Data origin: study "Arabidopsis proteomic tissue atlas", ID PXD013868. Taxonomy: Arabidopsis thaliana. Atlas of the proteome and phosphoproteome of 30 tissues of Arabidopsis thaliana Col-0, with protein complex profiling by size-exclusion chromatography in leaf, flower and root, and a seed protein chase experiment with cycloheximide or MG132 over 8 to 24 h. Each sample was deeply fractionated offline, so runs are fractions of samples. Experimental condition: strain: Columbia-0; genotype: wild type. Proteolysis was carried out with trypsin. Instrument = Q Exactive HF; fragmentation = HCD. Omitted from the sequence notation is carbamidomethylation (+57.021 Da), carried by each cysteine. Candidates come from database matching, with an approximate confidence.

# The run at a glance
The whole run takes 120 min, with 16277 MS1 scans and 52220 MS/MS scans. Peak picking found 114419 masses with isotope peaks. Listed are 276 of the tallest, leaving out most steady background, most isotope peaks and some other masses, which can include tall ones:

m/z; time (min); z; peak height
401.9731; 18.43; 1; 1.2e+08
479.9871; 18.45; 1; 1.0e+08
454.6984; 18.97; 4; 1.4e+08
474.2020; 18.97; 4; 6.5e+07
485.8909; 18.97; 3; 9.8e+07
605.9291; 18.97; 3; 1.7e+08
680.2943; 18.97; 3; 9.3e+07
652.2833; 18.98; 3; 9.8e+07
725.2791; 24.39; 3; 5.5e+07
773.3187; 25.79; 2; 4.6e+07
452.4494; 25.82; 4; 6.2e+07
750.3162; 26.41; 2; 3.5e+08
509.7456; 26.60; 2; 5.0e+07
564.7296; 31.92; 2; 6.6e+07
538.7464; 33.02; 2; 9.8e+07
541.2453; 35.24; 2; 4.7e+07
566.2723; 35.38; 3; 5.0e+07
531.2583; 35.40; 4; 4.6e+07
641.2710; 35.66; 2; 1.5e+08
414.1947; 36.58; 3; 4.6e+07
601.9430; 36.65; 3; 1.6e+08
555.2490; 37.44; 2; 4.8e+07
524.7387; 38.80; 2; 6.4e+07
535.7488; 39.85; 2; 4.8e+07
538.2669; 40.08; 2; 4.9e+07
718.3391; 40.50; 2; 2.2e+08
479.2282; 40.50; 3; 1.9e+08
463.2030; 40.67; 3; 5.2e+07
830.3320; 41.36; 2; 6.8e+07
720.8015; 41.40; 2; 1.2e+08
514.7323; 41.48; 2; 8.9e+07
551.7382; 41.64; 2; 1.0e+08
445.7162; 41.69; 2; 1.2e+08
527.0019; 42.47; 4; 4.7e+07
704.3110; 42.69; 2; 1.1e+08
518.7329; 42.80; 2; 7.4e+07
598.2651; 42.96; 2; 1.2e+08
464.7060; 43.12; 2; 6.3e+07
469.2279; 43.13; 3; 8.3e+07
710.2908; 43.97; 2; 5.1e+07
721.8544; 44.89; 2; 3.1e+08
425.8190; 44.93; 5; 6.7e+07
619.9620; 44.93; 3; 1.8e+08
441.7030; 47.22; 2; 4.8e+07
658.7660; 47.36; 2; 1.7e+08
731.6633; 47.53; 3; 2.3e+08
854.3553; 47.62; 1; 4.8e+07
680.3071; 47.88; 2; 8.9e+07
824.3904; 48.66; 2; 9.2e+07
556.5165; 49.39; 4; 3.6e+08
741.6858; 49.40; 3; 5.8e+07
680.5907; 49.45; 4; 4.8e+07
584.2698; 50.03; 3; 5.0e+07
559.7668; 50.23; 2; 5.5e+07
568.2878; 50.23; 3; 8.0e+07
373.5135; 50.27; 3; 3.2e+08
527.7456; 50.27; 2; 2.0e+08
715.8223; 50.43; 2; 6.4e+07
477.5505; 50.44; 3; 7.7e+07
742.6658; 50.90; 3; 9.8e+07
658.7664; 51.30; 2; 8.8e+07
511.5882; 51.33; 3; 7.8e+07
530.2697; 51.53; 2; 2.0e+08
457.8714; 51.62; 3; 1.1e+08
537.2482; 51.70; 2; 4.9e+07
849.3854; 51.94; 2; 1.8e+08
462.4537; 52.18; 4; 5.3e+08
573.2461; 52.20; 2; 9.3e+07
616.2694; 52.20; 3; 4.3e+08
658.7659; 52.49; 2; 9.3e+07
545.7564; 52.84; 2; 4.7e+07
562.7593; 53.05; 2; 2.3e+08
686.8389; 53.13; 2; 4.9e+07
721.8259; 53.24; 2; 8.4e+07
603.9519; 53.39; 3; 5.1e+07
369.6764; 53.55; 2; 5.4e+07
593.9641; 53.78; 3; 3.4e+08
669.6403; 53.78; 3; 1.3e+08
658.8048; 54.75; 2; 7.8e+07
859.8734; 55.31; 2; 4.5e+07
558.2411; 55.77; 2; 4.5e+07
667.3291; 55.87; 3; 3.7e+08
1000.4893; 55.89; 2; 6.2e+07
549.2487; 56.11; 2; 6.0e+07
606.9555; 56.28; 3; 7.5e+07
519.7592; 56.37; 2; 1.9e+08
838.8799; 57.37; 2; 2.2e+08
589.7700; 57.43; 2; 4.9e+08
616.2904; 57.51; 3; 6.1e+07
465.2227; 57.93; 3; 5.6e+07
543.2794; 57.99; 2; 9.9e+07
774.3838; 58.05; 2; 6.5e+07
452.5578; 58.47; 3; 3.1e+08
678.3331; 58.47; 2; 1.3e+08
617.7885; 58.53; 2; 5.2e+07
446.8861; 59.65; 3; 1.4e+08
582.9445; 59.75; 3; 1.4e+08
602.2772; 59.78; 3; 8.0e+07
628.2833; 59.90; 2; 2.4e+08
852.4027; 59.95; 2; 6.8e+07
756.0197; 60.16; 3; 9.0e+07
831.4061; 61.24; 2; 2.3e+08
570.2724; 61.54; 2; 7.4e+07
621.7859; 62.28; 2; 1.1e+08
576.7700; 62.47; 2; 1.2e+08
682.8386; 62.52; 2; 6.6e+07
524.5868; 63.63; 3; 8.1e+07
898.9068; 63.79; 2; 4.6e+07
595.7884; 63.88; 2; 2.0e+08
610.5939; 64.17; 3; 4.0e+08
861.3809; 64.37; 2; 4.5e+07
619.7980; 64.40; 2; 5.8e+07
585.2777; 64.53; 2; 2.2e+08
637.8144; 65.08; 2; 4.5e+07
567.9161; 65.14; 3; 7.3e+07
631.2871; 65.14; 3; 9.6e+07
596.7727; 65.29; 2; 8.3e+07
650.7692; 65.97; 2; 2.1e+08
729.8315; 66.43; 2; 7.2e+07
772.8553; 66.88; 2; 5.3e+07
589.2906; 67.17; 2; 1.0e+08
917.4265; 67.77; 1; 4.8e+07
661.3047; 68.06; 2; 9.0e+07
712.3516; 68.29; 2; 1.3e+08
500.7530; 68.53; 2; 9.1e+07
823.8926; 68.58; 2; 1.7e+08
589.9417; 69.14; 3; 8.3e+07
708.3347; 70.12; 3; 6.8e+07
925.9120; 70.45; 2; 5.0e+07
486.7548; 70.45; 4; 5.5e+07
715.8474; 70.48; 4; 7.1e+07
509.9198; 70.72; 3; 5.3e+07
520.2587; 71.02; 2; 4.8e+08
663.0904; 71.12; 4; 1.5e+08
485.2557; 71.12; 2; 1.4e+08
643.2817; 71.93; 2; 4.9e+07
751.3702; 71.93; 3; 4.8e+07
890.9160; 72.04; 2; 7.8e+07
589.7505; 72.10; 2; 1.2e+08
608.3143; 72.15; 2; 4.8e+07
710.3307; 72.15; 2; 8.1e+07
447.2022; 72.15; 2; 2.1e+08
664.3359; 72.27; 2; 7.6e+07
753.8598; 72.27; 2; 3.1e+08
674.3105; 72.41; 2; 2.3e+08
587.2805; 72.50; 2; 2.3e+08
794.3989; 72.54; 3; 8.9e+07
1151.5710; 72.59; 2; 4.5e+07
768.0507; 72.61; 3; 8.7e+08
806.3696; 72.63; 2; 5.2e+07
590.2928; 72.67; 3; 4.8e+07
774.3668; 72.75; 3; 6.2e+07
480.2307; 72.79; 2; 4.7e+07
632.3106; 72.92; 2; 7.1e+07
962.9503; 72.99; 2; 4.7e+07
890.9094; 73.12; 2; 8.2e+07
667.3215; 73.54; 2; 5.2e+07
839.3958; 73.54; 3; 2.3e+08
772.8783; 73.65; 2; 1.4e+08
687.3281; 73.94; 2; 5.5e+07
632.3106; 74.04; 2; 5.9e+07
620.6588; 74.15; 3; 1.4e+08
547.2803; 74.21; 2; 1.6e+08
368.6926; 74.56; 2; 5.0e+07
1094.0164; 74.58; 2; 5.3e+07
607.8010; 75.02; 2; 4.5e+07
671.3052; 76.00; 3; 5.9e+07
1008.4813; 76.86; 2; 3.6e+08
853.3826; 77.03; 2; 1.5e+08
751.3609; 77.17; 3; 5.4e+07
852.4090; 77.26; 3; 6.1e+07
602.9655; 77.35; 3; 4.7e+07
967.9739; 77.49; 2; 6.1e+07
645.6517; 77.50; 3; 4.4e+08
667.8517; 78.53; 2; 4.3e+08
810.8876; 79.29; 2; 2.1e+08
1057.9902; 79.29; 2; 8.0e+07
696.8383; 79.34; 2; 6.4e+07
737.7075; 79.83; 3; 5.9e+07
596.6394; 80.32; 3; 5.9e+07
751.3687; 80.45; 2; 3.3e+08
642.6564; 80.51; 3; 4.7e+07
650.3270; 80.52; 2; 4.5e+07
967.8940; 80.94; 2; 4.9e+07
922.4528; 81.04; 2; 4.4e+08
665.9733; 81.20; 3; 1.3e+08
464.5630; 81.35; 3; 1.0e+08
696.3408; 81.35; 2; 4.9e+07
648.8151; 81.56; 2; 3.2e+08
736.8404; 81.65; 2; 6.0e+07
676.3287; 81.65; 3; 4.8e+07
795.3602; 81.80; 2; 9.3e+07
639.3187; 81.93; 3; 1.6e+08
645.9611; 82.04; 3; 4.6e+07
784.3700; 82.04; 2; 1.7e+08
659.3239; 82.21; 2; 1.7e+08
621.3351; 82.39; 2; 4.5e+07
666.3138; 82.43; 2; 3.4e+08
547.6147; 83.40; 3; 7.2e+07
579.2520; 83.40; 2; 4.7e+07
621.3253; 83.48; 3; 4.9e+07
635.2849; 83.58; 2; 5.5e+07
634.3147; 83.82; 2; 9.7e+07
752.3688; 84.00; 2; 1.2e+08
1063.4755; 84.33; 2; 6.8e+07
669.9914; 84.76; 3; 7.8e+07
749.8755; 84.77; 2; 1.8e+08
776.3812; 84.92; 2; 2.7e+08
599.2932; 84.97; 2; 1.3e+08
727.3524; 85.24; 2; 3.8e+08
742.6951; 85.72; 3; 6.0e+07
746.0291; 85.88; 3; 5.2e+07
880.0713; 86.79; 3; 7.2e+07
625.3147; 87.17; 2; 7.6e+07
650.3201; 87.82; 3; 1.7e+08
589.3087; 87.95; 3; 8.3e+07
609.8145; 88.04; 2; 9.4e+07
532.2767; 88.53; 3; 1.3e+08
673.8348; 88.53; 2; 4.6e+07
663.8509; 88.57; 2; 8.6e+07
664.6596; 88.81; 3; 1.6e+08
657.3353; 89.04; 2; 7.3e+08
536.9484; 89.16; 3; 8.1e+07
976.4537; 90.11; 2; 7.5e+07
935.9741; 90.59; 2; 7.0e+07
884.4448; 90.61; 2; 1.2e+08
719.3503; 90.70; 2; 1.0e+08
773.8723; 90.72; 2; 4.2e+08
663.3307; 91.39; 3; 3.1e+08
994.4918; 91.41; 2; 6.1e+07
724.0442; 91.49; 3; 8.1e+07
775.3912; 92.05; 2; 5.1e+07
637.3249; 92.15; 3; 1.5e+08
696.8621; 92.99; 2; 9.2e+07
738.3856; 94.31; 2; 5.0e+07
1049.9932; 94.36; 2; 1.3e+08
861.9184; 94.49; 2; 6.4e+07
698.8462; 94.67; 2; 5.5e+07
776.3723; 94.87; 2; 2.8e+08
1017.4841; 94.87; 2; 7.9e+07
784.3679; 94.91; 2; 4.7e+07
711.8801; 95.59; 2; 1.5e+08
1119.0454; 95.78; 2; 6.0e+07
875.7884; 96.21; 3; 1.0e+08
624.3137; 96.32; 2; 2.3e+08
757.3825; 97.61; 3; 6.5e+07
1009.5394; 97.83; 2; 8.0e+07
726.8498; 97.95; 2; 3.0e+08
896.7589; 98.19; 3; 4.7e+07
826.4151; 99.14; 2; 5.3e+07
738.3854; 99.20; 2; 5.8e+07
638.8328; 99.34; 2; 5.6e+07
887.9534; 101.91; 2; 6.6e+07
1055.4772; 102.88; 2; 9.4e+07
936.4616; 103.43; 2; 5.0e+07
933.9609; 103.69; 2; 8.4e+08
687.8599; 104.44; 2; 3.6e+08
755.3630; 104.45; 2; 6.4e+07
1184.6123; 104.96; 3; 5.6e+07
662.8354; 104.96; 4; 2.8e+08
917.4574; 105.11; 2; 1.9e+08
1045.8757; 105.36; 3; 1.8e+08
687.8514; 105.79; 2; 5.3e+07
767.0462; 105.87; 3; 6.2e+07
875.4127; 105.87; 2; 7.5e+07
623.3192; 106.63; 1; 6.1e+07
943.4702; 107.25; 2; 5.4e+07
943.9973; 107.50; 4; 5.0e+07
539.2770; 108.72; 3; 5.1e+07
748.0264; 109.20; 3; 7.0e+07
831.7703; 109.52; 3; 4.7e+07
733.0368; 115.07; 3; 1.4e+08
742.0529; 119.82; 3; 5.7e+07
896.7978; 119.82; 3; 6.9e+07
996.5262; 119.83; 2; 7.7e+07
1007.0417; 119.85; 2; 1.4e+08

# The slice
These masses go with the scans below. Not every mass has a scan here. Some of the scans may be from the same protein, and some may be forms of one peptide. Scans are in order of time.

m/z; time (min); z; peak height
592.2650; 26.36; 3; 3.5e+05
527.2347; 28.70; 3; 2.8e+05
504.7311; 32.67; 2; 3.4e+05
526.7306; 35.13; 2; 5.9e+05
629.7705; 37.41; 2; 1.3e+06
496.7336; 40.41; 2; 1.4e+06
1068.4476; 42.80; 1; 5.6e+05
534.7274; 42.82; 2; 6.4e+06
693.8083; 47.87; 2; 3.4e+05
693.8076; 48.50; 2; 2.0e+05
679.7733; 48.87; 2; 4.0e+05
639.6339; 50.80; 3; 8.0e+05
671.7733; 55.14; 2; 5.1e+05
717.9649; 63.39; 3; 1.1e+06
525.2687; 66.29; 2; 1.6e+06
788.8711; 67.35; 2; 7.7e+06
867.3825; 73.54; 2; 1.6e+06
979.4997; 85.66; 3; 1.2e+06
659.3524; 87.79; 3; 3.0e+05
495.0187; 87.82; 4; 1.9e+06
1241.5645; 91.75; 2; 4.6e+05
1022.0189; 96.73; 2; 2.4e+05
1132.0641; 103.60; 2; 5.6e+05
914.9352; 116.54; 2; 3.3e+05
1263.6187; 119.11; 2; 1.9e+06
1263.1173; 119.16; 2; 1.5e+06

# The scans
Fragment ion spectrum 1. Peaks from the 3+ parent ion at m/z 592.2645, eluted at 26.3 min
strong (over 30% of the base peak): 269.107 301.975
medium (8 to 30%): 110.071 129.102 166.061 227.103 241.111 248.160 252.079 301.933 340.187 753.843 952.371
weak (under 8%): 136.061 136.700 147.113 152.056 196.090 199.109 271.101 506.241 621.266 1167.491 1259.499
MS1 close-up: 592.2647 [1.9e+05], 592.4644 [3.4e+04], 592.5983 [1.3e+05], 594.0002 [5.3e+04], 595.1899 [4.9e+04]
Candidate: MHPEISKSEDDEETK
Reliability: 0.99
Other candidates: -
Source protein: Prostaglandin E synthase 2 (C24_LOCUS24223, A0A5S9YBA4)
Peak assignments: 269.107: b2, 227.103: PE internal, 241.111: a2, 753.843: y13^2+, 129.102: y1-H2O, 248.160: y2, 952.371: y8, 110.071: imm H, 340.187: PEI internal, 147.113: y1, 1167.491: y10, 506.241: y4, 199.109: PE-CO internal, 621.266: y5

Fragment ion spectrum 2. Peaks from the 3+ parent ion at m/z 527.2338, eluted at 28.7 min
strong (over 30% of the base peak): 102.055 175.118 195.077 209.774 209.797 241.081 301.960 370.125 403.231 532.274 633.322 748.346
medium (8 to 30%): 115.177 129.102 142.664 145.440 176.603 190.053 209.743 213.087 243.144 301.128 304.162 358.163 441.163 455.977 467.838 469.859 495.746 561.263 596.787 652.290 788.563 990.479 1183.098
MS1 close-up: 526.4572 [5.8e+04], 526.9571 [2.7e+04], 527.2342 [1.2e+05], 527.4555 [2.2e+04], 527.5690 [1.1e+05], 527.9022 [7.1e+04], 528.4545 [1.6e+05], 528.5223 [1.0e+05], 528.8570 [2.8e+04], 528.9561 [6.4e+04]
Candidate: EEEAMNKDTEVER
Reliability: 0.99
Other candidates: -
Source protein: hypothetical protein (AT9943_LOCUS12042, A0A7G2EQG8)
Peak assignments: 241.081: b2-H2O, 633.322: y5, 370.125: b3-H2O, 102.055: a1, 403.231: y3, 748.346: y6, 532.274: y4, 175.118: y1, 441.163: b4-H2O, 561.263: y9^2+, 304.162: y2, 596.787: y10^2+, 495.746: y8^2+, 990.479: y8, 243.144: NK internal, 358.163: EVE internal

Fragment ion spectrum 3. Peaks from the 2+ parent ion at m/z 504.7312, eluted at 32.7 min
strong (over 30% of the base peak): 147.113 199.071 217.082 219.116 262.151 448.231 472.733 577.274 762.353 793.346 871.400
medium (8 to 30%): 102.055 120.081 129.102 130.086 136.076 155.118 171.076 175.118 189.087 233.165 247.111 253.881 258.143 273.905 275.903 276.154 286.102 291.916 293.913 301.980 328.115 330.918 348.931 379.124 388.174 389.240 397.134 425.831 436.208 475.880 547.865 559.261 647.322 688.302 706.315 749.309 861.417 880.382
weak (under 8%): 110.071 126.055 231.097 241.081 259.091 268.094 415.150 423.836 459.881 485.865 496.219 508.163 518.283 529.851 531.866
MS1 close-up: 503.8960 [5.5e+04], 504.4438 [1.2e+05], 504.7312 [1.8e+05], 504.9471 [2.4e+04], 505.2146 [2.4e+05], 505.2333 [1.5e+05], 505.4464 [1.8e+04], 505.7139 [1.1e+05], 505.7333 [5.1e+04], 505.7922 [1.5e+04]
Candidate: M[+15.9949]VDEELEK
Reliability: 0.99
Other candidates: -
Source protein: Protein WEAK CHLOROPLAST MOVEMENT UNDER BLUE LIGHT-like 3 (WEL3, Q9FMN1)
Peak assignments: 219.116: a2, 762.353: y6, 472.733: prec-CH4SO^2+, 147.113: y1, 102.055: imm E, 129.102: y1-H2O, 130.086: y1-NH3, 861.417: y7, 258.143: y2-H2O, 247.111: b2, 389.240: y3, 276.154: y2, 647.322: y5, 496.219: prec-NH3^2+, 518.283: y4
Probable second peptide in the scan: ESSEEWSR (2+, m/z 505.21): 175.118: y1, 217.082: b2, 262.151: y2, 448.231: y3, 577.274: y4, 706.315: y5, 793.346: y6, 880.382: y7

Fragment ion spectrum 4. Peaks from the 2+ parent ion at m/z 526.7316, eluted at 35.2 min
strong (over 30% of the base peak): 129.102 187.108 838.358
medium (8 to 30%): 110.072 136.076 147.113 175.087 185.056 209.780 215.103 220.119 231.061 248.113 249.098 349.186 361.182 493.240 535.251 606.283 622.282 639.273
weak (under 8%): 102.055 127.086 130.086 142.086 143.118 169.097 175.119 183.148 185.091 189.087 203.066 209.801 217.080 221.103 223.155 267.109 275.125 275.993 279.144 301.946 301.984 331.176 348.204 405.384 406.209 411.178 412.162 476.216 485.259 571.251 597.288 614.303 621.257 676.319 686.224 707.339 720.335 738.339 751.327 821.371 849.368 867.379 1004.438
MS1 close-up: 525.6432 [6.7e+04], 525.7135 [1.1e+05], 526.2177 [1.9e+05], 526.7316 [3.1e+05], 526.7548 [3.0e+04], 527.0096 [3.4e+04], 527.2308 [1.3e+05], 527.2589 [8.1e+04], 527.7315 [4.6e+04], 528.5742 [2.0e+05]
Candidate: DVSEESGW[+15.9949]K
Reliability: 0.90
Other candidates: -
Source protein: Transmembrane 9 superfamily member 1 (TMN1, Q940G0)
Peak assignments: 187.108: a2, 129.102: y1-H2O, 838.358: y7, 215.103: b2, 349.186: y2, 622.282: y5, 147.113: y1, 493.240: y4, 751.327: y6, 331.176: y2-H2O, 476.216: y4-NH3, 130.086: y1-NH3, 102.055: imm E, 406.209: y3

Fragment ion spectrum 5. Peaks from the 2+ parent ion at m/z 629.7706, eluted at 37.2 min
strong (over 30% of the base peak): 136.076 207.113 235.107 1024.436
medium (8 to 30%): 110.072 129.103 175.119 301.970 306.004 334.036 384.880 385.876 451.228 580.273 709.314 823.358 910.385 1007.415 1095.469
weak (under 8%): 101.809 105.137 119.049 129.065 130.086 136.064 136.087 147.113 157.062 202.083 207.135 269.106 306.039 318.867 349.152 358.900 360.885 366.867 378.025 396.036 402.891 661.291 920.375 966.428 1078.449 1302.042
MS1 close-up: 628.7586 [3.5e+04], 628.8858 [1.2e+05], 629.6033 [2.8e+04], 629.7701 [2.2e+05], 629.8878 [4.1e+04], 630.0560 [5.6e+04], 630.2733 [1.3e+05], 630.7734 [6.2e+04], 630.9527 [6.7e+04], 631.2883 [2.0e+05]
Candidate: YANSNEEFER
Reliability: 0.99
Other candidates: -
Source protein: Prostaglandin E synthase 2 (C24_LOCUS24223, A0A5S9YBA4)
Peak assignments: 136.076: imm Y, 207.113: a2, 1024.436: y8, 235.107: b2, 910.385: y7, 823.358: y6, 175.119: y1, 1095.469: y9, 451.228: y3, 580.273: y4, 709.314: y5, 1007.415: y8-NH3, 349.152: b3, 202.083: NS internal, 1078.449: y9-NH3

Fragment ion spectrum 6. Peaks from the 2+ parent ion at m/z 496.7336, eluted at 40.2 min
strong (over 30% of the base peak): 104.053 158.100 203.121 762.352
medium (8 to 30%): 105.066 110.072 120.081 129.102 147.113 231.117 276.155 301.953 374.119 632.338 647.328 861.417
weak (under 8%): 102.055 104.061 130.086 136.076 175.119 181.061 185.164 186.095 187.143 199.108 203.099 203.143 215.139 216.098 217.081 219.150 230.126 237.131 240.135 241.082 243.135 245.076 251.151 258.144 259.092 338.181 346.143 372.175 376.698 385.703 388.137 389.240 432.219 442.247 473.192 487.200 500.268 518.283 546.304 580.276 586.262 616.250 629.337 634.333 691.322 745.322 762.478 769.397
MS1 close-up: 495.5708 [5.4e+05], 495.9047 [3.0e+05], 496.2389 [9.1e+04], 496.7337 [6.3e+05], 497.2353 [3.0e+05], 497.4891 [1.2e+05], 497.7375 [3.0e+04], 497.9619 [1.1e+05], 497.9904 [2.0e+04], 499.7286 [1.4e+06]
Against scan 3, the neutral mass is about 16.00 Da lighter. The peaks in common include scan 3's y1, y2, y3, y4, y5, y6 and y7. Moved by the same mass: that scan's b2 to 231.117.
Candidate: MVDEELEK
Reliability: 0.99
Other candidates: -
Source protein: Protein WEAK CHLOROPLAST MOVEMENT UNDER BLUE LIGHT-like 3 (WEL3, Q9FMN1)
Peak assignments: 203.121: a2, 762.352: y6, 104.053: imm M, 861.417: y7, 374.119: DEE internal, 231.117: b2, 276.155: y2, 647.328: y5, 129.102: y1-H2O, 147.113: y1, 389.240: y3, 487.200: DEEL internal, 258.144: y2-H2O, 245.076: DE internal, 518.283: y4, 102.055: imm E, 130.086: y1-NH3, 259.092: EE internal, 241.082: EE-H2O internal, 215.139: EL-CO internal, 346.143: b3, 243.135: EL internal, 500.268: y4-H2O, 217.081: DE-CO internal, 372.175: EEL internal, 745.322: y6-NH3

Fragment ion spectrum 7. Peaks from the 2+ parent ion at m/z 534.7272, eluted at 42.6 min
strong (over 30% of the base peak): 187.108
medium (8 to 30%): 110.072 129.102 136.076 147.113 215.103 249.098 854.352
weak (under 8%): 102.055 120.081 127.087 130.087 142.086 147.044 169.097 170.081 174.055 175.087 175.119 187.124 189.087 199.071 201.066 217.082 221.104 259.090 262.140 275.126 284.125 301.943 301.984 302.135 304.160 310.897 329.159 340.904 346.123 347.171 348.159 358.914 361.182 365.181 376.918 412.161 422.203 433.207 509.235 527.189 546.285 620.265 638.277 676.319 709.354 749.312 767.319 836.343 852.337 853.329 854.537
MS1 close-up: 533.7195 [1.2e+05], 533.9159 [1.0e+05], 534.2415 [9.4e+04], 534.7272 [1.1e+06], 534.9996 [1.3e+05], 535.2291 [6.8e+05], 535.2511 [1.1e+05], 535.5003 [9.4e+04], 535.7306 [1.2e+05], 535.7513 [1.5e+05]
Relative to scan 4, this peptide measures about 15.99 Da heavier. The peaks in common include that scan's b2 and y1. Shifted by that mass: scan 4's y2 to 365.181, y3 to 422.203, y4 to 509.235, y5 to 638.277, y6 to 767.319.
Candidate: DVSEESGW[+31.9898]K
Reliability: 0.90
Other candidates: -
Source protein: Transmembrane 9 superfamily member 1 (TMN1, Q940G0)
Peak assignments: 187.108: a2, 854.352: y7, 215.103: b2, 129.102: y1-H2O, 147.113: y1, 638.277: y5, 217.082: SE internal, 509.235: y4, 836.343: y7-H2O, 189.087: SE-CO internal, 346.123: SEE internal, 130.087: y1-NH3, 767.319: y6, 347.171: y2-H2O, 422.203: y3, 102.055: imm E, 620.265: y5-H2O, 284.125: b3-H2O, 302.135: b3, 199.071: SE-H2O internal, 749.312: y6-H2O, 259.090: EE internal, 365.181: y2

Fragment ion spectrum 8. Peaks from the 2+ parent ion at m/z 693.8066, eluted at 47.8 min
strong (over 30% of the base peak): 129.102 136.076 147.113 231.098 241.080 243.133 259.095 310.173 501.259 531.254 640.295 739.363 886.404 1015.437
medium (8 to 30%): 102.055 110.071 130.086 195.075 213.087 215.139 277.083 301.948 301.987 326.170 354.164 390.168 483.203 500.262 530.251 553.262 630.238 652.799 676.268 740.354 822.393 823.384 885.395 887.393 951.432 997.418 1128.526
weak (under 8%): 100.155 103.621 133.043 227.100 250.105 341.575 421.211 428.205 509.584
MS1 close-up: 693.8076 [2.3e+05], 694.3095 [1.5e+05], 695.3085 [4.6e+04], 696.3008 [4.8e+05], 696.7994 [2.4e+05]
Candidate: EEIEM[+15.9949]VSNEYK
Reliability: 0.99
Other candidates: -
Source protein: Protein WEAK CHLOROPLAST MOVEMENT UNDER BLUE LIGHT-like 3 (WEL3, Q9FMN1)
Peak assignments: 640.295: y5, 259.095: b2, 739.363: y6, 886.404: y7, 1015.437: y8, 147.113: y1, 231.098: a2, 136.076: imm Y, 310.173: y2, 241.080: b2-H2O, 129.102: y1-H2O, 243.133: EI internal, 630.238: b5-H2O, 354.164: b3-H2O, 102.055: a1, 277.083: EM[+15.9949] internal, 390.168: IEM[+15.9949] internal, 215.139: EI-CO internal, 1128.526: y9, 483.203: b4-H2O, 553.262: y4, 130.086: y1-NH3, 421.211: y3-H2O

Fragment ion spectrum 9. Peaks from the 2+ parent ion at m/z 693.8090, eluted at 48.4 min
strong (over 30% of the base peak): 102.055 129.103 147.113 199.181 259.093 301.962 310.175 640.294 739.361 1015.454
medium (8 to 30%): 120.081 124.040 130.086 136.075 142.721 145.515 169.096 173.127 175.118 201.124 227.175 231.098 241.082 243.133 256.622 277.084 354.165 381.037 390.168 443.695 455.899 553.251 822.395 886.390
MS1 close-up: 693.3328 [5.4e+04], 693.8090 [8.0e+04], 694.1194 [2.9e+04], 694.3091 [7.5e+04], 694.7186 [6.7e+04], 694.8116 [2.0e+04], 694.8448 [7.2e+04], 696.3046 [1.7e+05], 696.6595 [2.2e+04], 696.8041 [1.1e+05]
The same precursor as scan 8. Shared peaks include scan 8's b2, y1, y2, y4, y5, y6, y7 and y8.
Candidate: EEIEM[+15.9949]VSNEYK
Reliability: 0.99
Other candidates: -
Source protein: Protein WEAK CHLOROPLAST MOVEMENT UNDER BLUE LIGHT-like 3 (WEL3, Q9FMN1)
Peak assignments: 259.093: b2, 129.103: y1-H2O, 640.294: y5, 739.361: y6, 147.113: y1, 310.175: y2, 102.055: a1, 1015.454: y8, 241.082: b2-H2O, 136.075: imm Y, 886.390: y7, 354.165: b3-H2O, 243.133: EI internal, 231.098: a2, 277.084: EM[+15.9949] internal, 130.086: y1-NH3, 822.395: y7-CH4SO, 553.251: y4, 390.168: IEM[+15.9949] internal, 443.695: y7^2+

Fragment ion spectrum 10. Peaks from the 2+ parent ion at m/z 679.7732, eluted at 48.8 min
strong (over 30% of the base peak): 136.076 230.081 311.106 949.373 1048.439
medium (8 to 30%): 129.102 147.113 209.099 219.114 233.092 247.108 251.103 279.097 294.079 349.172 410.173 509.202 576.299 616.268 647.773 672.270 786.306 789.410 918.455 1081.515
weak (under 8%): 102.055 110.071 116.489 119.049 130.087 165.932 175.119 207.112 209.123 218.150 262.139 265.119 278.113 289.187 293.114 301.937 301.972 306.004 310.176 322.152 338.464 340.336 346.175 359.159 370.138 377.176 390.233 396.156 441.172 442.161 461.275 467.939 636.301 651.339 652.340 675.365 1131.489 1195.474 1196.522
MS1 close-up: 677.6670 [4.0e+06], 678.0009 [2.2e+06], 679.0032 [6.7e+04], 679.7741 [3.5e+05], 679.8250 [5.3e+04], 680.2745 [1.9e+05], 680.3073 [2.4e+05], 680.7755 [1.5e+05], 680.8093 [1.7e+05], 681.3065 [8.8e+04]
Candidate: YM[+15.9949]VYNYCSDK
Reliability: 0.99
Other candidates: -
Source protein: Xyloglucan endotransglucosylase/hydrolase protein 19 (XTH19, Q9M0D1)
Peak assignments: 136.076: imm Y, 311.106: b2, 1048.439: y8, 949.373: y7, 247.108: b2-CH4SO, 786.306: y6, 410.173: b3, 509.202: y4, 672.270: y5, 129.102: y1-H2O, 147.113: y1, 349.172: y3, 647.773: prec-CH4SO^2+, 262.139: y2, 1195.474: y9, 346.175: b3-CH4SO, 278.113: YN internal, 130.087: y1-NH3
Probable second peptide in the scan: YDYENVDATAAK (2+, m/z 680.31): 218.150: y2, 279.097: b2, 289.187: y3, 390.233: y4, 442.161: b3, 576.299: y6, 675.365: y7, 789.410: y8, 918.455: y9, 1081.515: y10

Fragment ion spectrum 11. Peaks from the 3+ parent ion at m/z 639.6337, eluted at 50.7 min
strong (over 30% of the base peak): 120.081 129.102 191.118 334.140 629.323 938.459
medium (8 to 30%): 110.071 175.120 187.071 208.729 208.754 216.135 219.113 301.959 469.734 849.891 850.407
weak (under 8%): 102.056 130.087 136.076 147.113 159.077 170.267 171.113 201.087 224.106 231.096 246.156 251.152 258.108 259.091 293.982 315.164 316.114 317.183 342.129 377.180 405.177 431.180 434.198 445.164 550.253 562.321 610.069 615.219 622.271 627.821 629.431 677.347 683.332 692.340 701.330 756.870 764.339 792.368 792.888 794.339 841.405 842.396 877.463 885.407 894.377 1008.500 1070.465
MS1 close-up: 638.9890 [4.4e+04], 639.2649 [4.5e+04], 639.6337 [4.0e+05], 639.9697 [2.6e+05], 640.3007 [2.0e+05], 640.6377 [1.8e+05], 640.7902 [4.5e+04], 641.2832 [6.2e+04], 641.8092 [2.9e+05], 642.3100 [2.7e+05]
Candidate: FADAEETSKPPDPELDR
Reliability: 0.99
Other candidates: -
Source protein: Uncharacterized protein (Q9LT60)
Peak assignments: 120.081: imm F, 938.459: y8, 629.323: y5, 191.118: a2, 334.140: b3, 219.113: b2, 469.734: y8^2+, 175.120: y1, 216.135: SK internal, 849.891: y15^2+, 187.071: AD internal, 841.405: y7, 692.340: y12^2+, 201.087: AE internal, 627.821: y11^2+, 316.114: DAE internal, 317.183: TSK internal, 159.077: AD-CO internal, 885.407: y16^2+, 756.870: y13^2+, 258.108: ADA internal, 431.180: AEET internal, 315.164: y5^2+, 342.129: DPE internal, 377.180: a4, 405.177: b4, 259.091: EE internal, 683.332: y12-H2O^2+, 102.056: imm E, 231.096: ET internal

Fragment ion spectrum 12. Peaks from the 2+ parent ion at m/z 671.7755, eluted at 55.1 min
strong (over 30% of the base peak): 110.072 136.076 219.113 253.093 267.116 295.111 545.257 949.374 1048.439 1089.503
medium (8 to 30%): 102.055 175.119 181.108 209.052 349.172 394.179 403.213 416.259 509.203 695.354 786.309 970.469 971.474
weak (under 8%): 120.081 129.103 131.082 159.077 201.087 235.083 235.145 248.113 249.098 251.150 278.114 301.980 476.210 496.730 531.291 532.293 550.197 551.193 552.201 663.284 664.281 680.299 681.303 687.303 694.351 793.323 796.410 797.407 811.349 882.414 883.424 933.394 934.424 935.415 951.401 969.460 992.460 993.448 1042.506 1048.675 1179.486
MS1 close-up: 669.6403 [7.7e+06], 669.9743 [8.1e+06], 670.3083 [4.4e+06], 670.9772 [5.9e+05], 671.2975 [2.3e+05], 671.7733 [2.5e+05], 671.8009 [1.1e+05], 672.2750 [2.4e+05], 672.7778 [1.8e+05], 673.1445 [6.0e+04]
Compared with scan 10, the neutral mass is about 16.00 Da lighter. The peaks in common include scan 10's y3, y4, y6, y7 and y8. Moved by the same mass: scan 10's b2 to 295.111, b3 to 394.179, y9 to 1179.486.
Candidate: YMVYNYCSDK
Reliability: 0.99
Other candidates: -
Source protein: Xyloglucan endotransglucosylase/hydrolase protein 19 (XTH19, Q9M0D1)
Peak assignments: 267.116: a2, 295.111: b2, 1048.439: y8, 949.374: y7, 136.076: imm Y, 786.309: y6, 509.203: y4, 394.179: b3, 349.172: y3, 129.103: y1-H2O, 1179.486: y9, 278.114: YN internal

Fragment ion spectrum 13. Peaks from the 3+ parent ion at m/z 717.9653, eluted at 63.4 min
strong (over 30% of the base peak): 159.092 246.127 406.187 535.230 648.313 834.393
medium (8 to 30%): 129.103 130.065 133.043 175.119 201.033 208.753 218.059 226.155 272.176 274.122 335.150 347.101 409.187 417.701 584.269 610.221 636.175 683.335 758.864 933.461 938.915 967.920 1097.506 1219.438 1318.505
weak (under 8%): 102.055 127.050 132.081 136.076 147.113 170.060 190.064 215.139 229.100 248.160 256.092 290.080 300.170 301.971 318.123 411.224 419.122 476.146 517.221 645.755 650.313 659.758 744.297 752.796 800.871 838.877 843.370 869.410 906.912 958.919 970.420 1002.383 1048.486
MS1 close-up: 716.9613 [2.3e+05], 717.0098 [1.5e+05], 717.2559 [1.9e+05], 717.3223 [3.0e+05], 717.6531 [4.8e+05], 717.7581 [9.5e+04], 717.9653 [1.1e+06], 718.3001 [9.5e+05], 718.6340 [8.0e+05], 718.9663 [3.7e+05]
Candidate: GCEECPKNEDVWLEACR
Reliability: 0.99
Other candidates: -
Source protein: Protein STABILIZED1 (STA1, Q9ZT71)
Peak assignments: 535.230: y4, 648.313: y5, 159.092: imm W, 834.393: y6, 406.187: y3, 218.059: b2, 1318.505: b11, 683.335: PKNEDV internal, 1219.438: b10, 133.043: imm C(cam), 758.864: y12^2+, 272.176: WL-CO internal, 409.187: y6-NH3^2+, 175.119: y1, 967.920: y15^2+, 933.461: y7, 226.155: PK internal, 584.269: PKNED internal, 347.101: b3, 636.175: b5, 610.221: b10^2+, 417.701: y6^2+, 335.150: y2, 1048.486: y8, 752.796: b12^2+, 838.877: y13^2+, 190.064: a2, 659.758: b11^2+, 476.146: b4, 102.055: imm E, 290.080: CE internal, 419.122: CEE internal, 300.170: WL internal, 517.221: y4-H2O, 958.919: y15-H2O^2+, 318.123: y2-NH3

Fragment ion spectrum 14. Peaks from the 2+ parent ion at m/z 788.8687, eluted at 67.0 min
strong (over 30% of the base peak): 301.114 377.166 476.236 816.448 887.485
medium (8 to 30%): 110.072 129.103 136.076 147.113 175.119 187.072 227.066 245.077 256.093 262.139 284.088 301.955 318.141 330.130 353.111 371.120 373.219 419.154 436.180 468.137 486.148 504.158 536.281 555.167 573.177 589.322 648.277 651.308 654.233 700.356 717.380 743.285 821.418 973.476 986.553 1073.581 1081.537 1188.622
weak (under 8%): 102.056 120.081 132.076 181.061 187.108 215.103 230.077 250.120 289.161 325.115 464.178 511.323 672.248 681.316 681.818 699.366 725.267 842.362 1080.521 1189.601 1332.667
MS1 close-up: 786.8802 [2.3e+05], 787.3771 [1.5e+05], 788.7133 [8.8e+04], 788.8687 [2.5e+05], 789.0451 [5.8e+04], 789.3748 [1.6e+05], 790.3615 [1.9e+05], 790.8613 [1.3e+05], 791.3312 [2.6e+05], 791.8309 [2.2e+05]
Candidate: EDGSDSVAVQLVDDK
Reliability: 0.99
Other candidates: -
Source protein: Diphosphomevalonate decarboxylase MVD1, peroxisomal (MVD1, O23722)
Peak assignments: 887.485: y8, 377.166: y3, 816.448: y7, 476.236: y4, 589.322: y5, 986.553: y9, 717.380: y6, 262.139: y2, 227.066: b2-H2O, 1073.581: y10, 573.177: b6-H2O, 147.113: y1, 1188.622: y11, 700.356: y6-NH3, 371.120: b4-H2O, 129.103: y1-H2O, 486.148: b5-H2O, 743.285: b8-H2O, 284.088: b3-H2O, 245.077: b2, 330.130: VDD internal, 504.158: b5, 672.248: b7-H2O, 699.366: y6-H2O, 215.103: VD internal, 1332.667: y13, 187.108: SV internal, 102.056: a1

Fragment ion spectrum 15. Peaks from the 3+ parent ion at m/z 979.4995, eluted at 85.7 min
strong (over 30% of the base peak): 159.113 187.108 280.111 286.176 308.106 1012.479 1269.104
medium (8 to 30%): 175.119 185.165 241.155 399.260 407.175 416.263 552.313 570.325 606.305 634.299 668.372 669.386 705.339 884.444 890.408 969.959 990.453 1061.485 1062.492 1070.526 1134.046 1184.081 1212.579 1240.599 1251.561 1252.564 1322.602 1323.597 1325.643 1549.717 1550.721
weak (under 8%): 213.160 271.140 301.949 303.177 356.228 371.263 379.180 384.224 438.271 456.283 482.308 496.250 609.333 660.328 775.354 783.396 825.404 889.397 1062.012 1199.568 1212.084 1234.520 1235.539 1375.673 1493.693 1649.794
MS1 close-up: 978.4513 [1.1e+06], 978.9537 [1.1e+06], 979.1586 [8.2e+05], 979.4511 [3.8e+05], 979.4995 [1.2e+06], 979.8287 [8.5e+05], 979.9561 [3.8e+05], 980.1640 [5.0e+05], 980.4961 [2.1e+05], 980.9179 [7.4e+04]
Candidate: SVVLGGGVGSVPGHEFGSIEWTDGEHVVK picked at isotope +1
Reliability: 0.99
Other candidates: -
Source protein: Subtilisin-like protease SBT1.4 (SBT1.4, Q9LVJ1)
Peak assignments: 286.176: b3, 187.108: b2, 1012.479: y18^2+, 1269.104: y25^2+, 159.113: a2, 1134.046: y21^2+, 668.372: y6, 884.444: y8, 1240.599: y24^2+, 1325.643: y26^2+, 1070.526: y9, 399.260: b4, 1212.579: y23^2+ 13C, 185.165: VL-CO internal, 552.313: b7-H2O, 570.325: b7, 1199.568: y10, 213.160: VL internal, 1062.012: y19^2+, 482.308: y4, 456.283: b5, 371.263: a4, 1212.084: y23^2+, 271.140: GGGV internal, 783.396: y7, 438.271: b5-H2O

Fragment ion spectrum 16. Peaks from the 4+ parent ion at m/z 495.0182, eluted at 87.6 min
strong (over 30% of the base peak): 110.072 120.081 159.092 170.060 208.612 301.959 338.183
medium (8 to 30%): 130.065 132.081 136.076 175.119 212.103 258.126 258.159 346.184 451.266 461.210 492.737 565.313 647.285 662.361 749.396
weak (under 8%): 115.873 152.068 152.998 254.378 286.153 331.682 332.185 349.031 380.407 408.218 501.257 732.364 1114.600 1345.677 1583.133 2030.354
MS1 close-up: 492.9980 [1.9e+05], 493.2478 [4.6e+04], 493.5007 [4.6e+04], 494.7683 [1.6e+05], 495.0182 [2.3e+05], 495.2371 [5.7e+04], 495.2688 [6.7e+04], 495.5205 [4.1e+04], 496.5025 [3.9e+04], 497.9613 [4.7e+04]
Candidate: WVDNHLVHLLSPNIYR picked at isotope +1
Reliability: 0.98
Other candidates: -
Source protein: Prostaglandin E synthase 2 (C24_LOCUS24223, A0A5S9YBA4)
Peak assignments: 159.092: imm W, 110.072: imm H, 338.183: y2, 662.361: y5, 749.396: y6, 451.266: y3, 565.313: y4, 136.076: imm Y, 175.119: y1, 492.737: b8-NH3^2+, 212.103: PN internal, 258.159: a2, 501.257: b8^2+, 1114.600: b9, 732.364: y6-NH3, 286.153: b2, 332.185: y5^2+ 13C, 331.682: y5^2+

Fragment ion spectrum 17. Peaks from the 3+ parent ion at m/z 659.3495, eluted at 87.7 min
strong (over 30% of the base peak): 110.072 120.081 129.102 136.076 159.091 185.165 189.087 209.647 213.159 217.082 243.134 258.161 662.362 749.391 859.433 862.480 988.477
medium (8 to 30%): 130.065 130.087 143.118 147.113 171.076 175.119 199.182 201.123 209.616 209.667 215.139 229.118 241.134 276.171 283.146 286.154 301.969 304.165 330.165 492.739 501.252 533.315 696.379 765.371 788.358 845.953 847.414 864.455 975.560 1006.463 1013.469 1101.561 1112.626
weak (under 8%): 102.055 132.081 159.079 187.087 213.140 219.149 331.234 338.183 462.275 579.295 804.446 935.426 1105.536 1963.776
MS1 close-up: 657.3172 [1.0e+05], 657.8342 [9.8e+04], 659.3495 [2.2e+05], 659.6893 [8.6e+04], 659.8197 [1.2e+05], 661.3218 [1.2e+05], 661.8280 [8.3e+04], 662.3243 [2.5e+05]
Candidate: WVDNHLVHLLSPNIYR
Reliability: 0.90
Other candidates: -
Source protein: Prostaglandin E synthase 2 (C24_LOCUS24223, A0A5S9YBA4)
Peak assignments: 110.072: imm H, 862.480: y7, 258.161: a2, 159.091: imm W, 136.076: imm Y, 749.391: y6, 662.362: y5, 975.560: y8, 286.154: b2, 175.119: y1, 492.739: b8-NH3^2+, 845.953: y14^2+, 1112.626: y9, 847.414: b7-NH3, 501.252: b8^2+, 765.371: b6, 338.183: y2
Probable second peptide in the scan: SEIEYYAMLAK (2+, m/z 659.32): 147.113: y1, 217.082: b2, 330.165: b3, 331.234: y3, 462.275: y4, 533.315: y5, 696.379: y6, 859.433: y7, 988.477: y8, 1101.561: y9

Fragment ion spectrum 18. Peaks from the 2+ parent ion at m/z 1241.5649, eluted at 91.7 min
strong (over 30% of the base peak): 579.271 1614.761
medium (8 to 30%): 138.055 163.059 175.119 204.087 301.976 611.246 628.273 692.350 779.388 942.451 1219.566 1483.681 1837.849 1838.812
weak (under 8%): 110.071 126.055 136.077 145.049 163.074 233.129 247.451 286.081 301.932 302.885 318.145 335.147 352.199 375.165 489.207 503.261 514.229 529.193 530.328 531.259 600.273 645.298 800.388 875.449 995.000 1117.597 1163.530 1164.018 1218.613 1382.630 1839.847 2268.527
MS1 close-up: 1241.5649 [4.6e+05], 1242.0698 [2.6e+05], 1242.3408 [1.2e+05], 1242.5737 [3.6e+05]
Candidate: VGPYNNPQETYNYYSLPFCR
Reliability: 0.99
Other candidates: -
Source protein: Transmembrane 9 superfamily member 1 (TMN1, Q940G0)
Peak assignments: 579.271: y4, 628.273: b6-NH3, 779.388: y6, 1837.849: y14, 942.451: y7, 1219.566: y9, 175.119: y1, 1483.681: y11, 692.350: y5, 1382.630: y10, 489.207: PYNN internal, 375.165: PYN internal, 1163.530: y18^2+, 531.259: b5, 514.229: b5-NH3, 503.261: a5, 318.145: GPY internal, 645.298: b6, 136.077: imm Y, 335.147: y2

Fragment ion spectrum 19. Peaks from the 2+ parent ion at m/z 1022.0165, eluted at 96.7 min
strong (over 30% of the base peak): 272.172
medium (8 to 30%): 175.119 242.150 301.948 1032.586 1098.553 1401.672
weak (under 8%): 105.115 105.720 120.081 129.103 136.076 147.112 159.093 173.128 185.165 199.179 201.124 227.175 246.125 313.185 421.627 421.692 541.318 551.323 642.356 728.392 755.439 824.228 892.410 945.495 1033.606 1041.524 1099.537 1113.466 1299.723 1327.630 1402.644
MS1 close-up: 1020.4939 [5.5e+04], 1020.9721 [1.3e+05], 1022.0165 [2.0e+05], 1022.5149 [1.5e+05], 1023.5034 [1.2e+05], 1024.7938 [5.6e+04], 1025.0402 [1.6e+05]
Candidate: ILAGWTGM[+15.9949]VGPTDLDIDPR
Reliability: 0.90
Other candidates: -
Source protein: Subtilisin-like protease SBT1.4 (SBT1.4, Q9LVJ1)
Peak assignments: 272.172: y2, 1098.553: y10, 242.150: LAG internal, 175.119: y1, 1401.672: y13, 1041.524: y9, 227.175: b2, 945.495: b9, 541.318: b5, 642.356: b6, 159.093: imm W, 199.179: a2, 1327.630: y12-NH3, 728.392: y6

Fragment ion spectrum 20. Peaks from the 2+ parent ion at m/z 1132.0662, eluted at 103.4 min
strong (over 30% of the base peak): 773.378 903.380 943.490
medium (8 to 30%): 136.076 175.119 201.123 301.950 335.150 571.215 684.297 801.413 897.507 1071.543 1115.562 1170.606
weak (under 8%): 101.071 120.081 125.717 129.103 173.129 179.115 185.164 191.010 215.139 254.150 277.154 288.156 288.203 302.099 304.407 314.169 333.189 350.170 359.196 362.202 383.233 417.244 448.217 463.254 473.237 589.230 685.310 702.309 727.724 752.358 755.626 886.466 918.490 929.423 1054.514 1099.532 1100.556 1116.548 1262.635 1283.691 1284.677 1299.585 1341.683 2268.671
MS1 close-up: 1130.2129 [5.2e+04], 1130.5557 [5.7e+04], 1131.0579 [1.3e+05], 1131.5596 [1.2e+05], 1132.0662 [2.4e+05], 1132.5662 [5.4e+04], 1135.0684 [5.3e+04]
Candidate: no peptide assigned

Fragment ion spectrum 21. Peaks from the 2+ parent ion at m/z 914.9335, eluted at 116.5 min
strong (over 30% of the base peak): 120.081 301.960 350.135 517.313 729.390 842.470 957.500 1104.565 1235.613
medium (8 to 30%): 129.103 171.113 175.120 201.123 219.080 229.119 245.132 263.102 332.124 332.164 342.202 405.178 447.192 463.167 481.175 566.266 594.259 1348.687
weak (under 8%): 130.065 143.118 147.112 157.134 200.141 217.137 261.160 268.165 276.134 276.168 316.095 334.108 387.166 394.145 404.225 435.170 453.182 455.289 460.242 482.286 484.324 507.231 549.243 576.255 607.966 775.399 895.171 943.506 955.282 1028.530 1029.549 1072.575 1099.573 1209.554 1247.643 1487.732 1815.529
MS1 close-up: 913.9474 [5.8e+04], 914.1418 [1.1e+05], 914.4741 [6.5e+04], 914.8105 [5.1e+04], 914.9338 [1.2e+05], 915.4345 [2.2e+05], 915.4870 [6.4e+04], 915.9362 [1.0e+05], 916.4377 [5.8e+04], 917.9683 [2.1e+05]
Candidate: FDSMIMFDLPDLQTR
Reliability: 0.99
Other candidates: -
Source protein: AAA+ ATPase domain-containing protein (AXX17_At4g06290, A0A178V0J7)
Peak assignments: 729.390: y6, 1235.613: y10, 1104.565: y9, 842.470: y7, 350.135: b3, 957.500: y8, 120.081: imm F, 517.313: y4, 263.102: b2, 332.124: b3-H2O, 481.175: b4, 175.120: y1, 463.167: b4-H2O, 219.080: SM internal, 229.119: DL internal, 332.164: SMI internal, 447.192: DSMI internal, 1348.687: y11, 245.132: MI internal, 594.259: b5, 566.266: a5, 201.123: DL-CO internal, 276.168: y2, 453.182: a4, 404.225: y3, 334.108: DSM internal, 507.231: IMFD internal, 394.145: MFD internal, 217.137: MI-CO internal, 576.255: b5-H2O, 316.095: DSM-H2O internal

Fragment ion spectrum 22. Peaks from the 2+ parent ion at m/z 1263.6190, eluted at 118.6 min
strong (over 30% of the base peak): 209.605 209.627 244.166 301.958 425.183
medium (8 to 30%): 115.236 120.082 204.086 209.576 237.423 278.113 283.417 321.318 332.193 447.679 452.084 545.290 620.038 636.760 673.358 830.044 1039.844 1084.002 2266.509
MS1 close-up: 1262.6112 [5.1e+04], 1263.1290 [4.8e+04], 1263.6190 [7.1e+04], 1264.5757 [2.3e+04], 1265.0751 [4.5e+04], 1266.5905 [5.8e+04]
Candidate: NYFIETEEQIQCLAIQSVDPK picked at isotope +1
Reliability: 0.90
Other candidates: -
Source protein: hypothetical protein (AT9943_LOCUS12042, A0A7G2EQG8)
Peak assignments: 244.166: y2, 425.183: b3, 278.113: b2, 673.358: y6, 120.082: imm F, 545.290: y5

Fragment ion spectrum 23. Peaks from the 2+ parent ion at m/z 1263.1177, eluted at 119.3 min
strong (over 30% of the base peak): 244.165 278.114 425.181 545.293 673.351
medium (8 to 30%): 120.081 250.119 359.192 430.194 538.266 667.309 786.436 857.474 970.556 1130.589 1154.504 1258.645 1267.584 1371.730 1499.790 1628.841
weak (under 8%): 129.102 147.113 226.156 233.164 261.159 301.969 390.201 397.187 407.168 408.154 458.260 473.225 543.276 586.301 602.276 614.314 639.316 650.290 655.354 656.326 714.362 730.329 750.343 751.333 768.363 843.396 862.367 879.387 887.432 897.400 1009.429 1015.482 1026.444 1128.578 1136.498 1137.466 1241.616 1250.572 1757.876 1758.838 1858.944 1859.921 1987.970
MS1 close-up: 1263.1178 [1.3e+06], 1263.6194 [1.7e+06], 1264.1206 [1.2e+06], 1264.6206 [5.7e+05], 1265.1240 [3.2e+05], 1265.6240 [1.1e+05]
Candidate: NYFIETEEQIQCLAIQSVDPK
Reliability: 0.99
Other candidates: -
Source protein: hypothetical protein (AT9943_LOCUS12042, A0A7G2EQG8)
Peak assignments: 244.165: y2, 425.181: b3, 673.351: y6, 278.114: b2, 545.293: y5, 1258.645: y11, 359.192: y3, 857.474: y8, 786.436: y7, 120.081: imm F, 1130.589: y10, 538.266: b4, 250.119: a2, 1371.730: y12, 667.309: b5, 1267.584: b10, 1154.504: b9, 1628.841: y14, 1499.790: y13, 430.194: QSVD internal, 970.556: y9, 1026.444: b8, 226.156: y2-H2O, 879.387: b7-H2O, 390.201: FIE internal, 129.102: y1-H2O, 897.400: b7, 147.113: y1, 750.343: b6-H2O, 458.260: y4, 261.159: FI internal, 768.363: b6, 656.326: y6-NH3, 1241.616: y11-NH3, 1757.876: y15, 233.164: FI-CO internal, 397.187: a3, 407.168: b3-H2O, 1987.970: y17, 408.154: b3-NH3, 639.316: a5, 751.333: b6-NH3, 1137.466: b9-NH3, 473.225: IETE internal, 1136.498: b9-H2O

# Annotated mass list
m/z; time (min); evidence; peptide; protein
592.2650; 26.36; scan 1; MHPEISKSEDDEETK; Prostaglandin E synthase 2 (A0A5S9YBA4)
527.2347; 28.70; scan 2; EEEAMNKDTEVER; hypothetical protein (A0A7G2EQG8)
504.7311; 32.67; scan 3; M[+15.9949]VDEELEK; WEL3
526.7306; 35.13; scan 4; DVSEESGW[+15.9949]K; TMN1
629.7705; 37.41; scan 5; YANSNEEFER; Prostaglandin E synthase 2 (A0A5S9YBA4)
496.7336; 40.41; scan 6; MVDEELEK; WEL3
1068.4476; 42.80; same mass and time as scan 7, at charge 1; DVSEESGW[+31.9898]K; TMN1
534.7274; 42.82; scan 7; DVSEESGW[+31.9898]K; TMN1
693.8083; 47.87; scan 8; EEIEM[+15.9949]VSNEYK; WEL3
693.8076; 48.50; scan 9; EEIEM[+15.9949]VSNEYK; WEL3
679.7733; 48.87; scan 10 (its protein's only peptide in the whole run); YM[+15.9949]VYNYCSDK; XTH19 (rests on one peptide)
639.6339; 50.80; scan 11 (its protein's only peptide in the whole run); FADAEETSKPPDPELDR; Uncharacterized protein (Q9LT60) (rests on one peptide)
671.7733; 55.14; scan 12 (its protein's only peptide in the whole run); YMVYNYCSDK; XTH19 (rests on one peptide)
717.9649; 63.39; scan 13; GCEECPKNEDVWLEACR; STA1
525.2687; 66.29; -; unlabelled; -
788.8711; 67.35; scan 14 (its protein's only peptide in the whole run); EDGSDSVAVQLVDDK; MVD1 (rests on one peptide)
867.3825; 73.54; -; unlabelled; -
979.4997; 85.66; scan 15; SVVLGGGVGSVPGHEFGSIEWTDGEHVVK picked at isotope +1; SBT1.4
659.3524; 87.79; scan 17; WVDNHLVHLLSPNIYR; Prostaglandin E synthase 2 (A0A5S9YBA4)
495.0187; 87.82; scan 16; WVDNHLVHLLSPNIYR picked at isotope +1; Prostaglandin E synthase 2 (A0A5S9YBA4)
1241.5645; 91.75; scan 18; VGPYNNPQETYNYYSLPFCR; TMN1
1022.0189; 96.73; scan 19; ILAGWTGM[+15.9949]VGPTDLDIDPR; SBT1.4
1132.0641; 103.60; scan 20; unlabelled; -
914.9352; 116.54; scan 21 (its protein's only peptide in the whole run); FDSMIMFDLPDLQTR; AAA+ ATPase domain-containing protein (A0A178V0J7) (rests on one peptide)
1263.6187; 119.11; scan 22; NYFIETEEQIQCLAIQSVDPK picked at isotope +1; hypothetical protein (A0A7G2EQG8)
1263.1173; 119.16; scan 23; NYFIETEEQIQCLAIQSVDPK; hypothetical protein (A0A7G2EQG8)

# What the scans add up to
- Scans 1, 5, 16 and 17: 3 peptides of Prostaglandin E synthase 2 (C24_LOCUS24223, A0A5S9YBA4). These scans cover residues 158-172, 176-191 and 780-789 of its 816 residues.
- Scans 2, 22 and 23: 2 peptides of hypothetical protein (AT9943_LOCUS12042, A0A7G2EQG8). These scans cover residues 251-263 and 1416-1436 of its 1471 residues.
- Scans 3, 6, 8 and 9: 2 peptides of Protein WEAK CHLOROPLAST MOVEMENT UNDER BLUE LIGHT-like 3 (WEL3, Q9FMN1). These scans cover residues 169-176 and 275-285 of its 751 residues.
- Scans 4, 7 and 18: 2 peptides of Transmembrane 9 superfamily member 1 (TMN1, Q940G0). These scans cover residues 44-63 and 267-275 of its 589 residues.
- Scans 15 and 19: 2 peptides of Subtilisin-like protease SBT1.4 (SBT1.4, Q9LVJ1). These scans cover residues 517-535 and 734-762 of its 777 residues.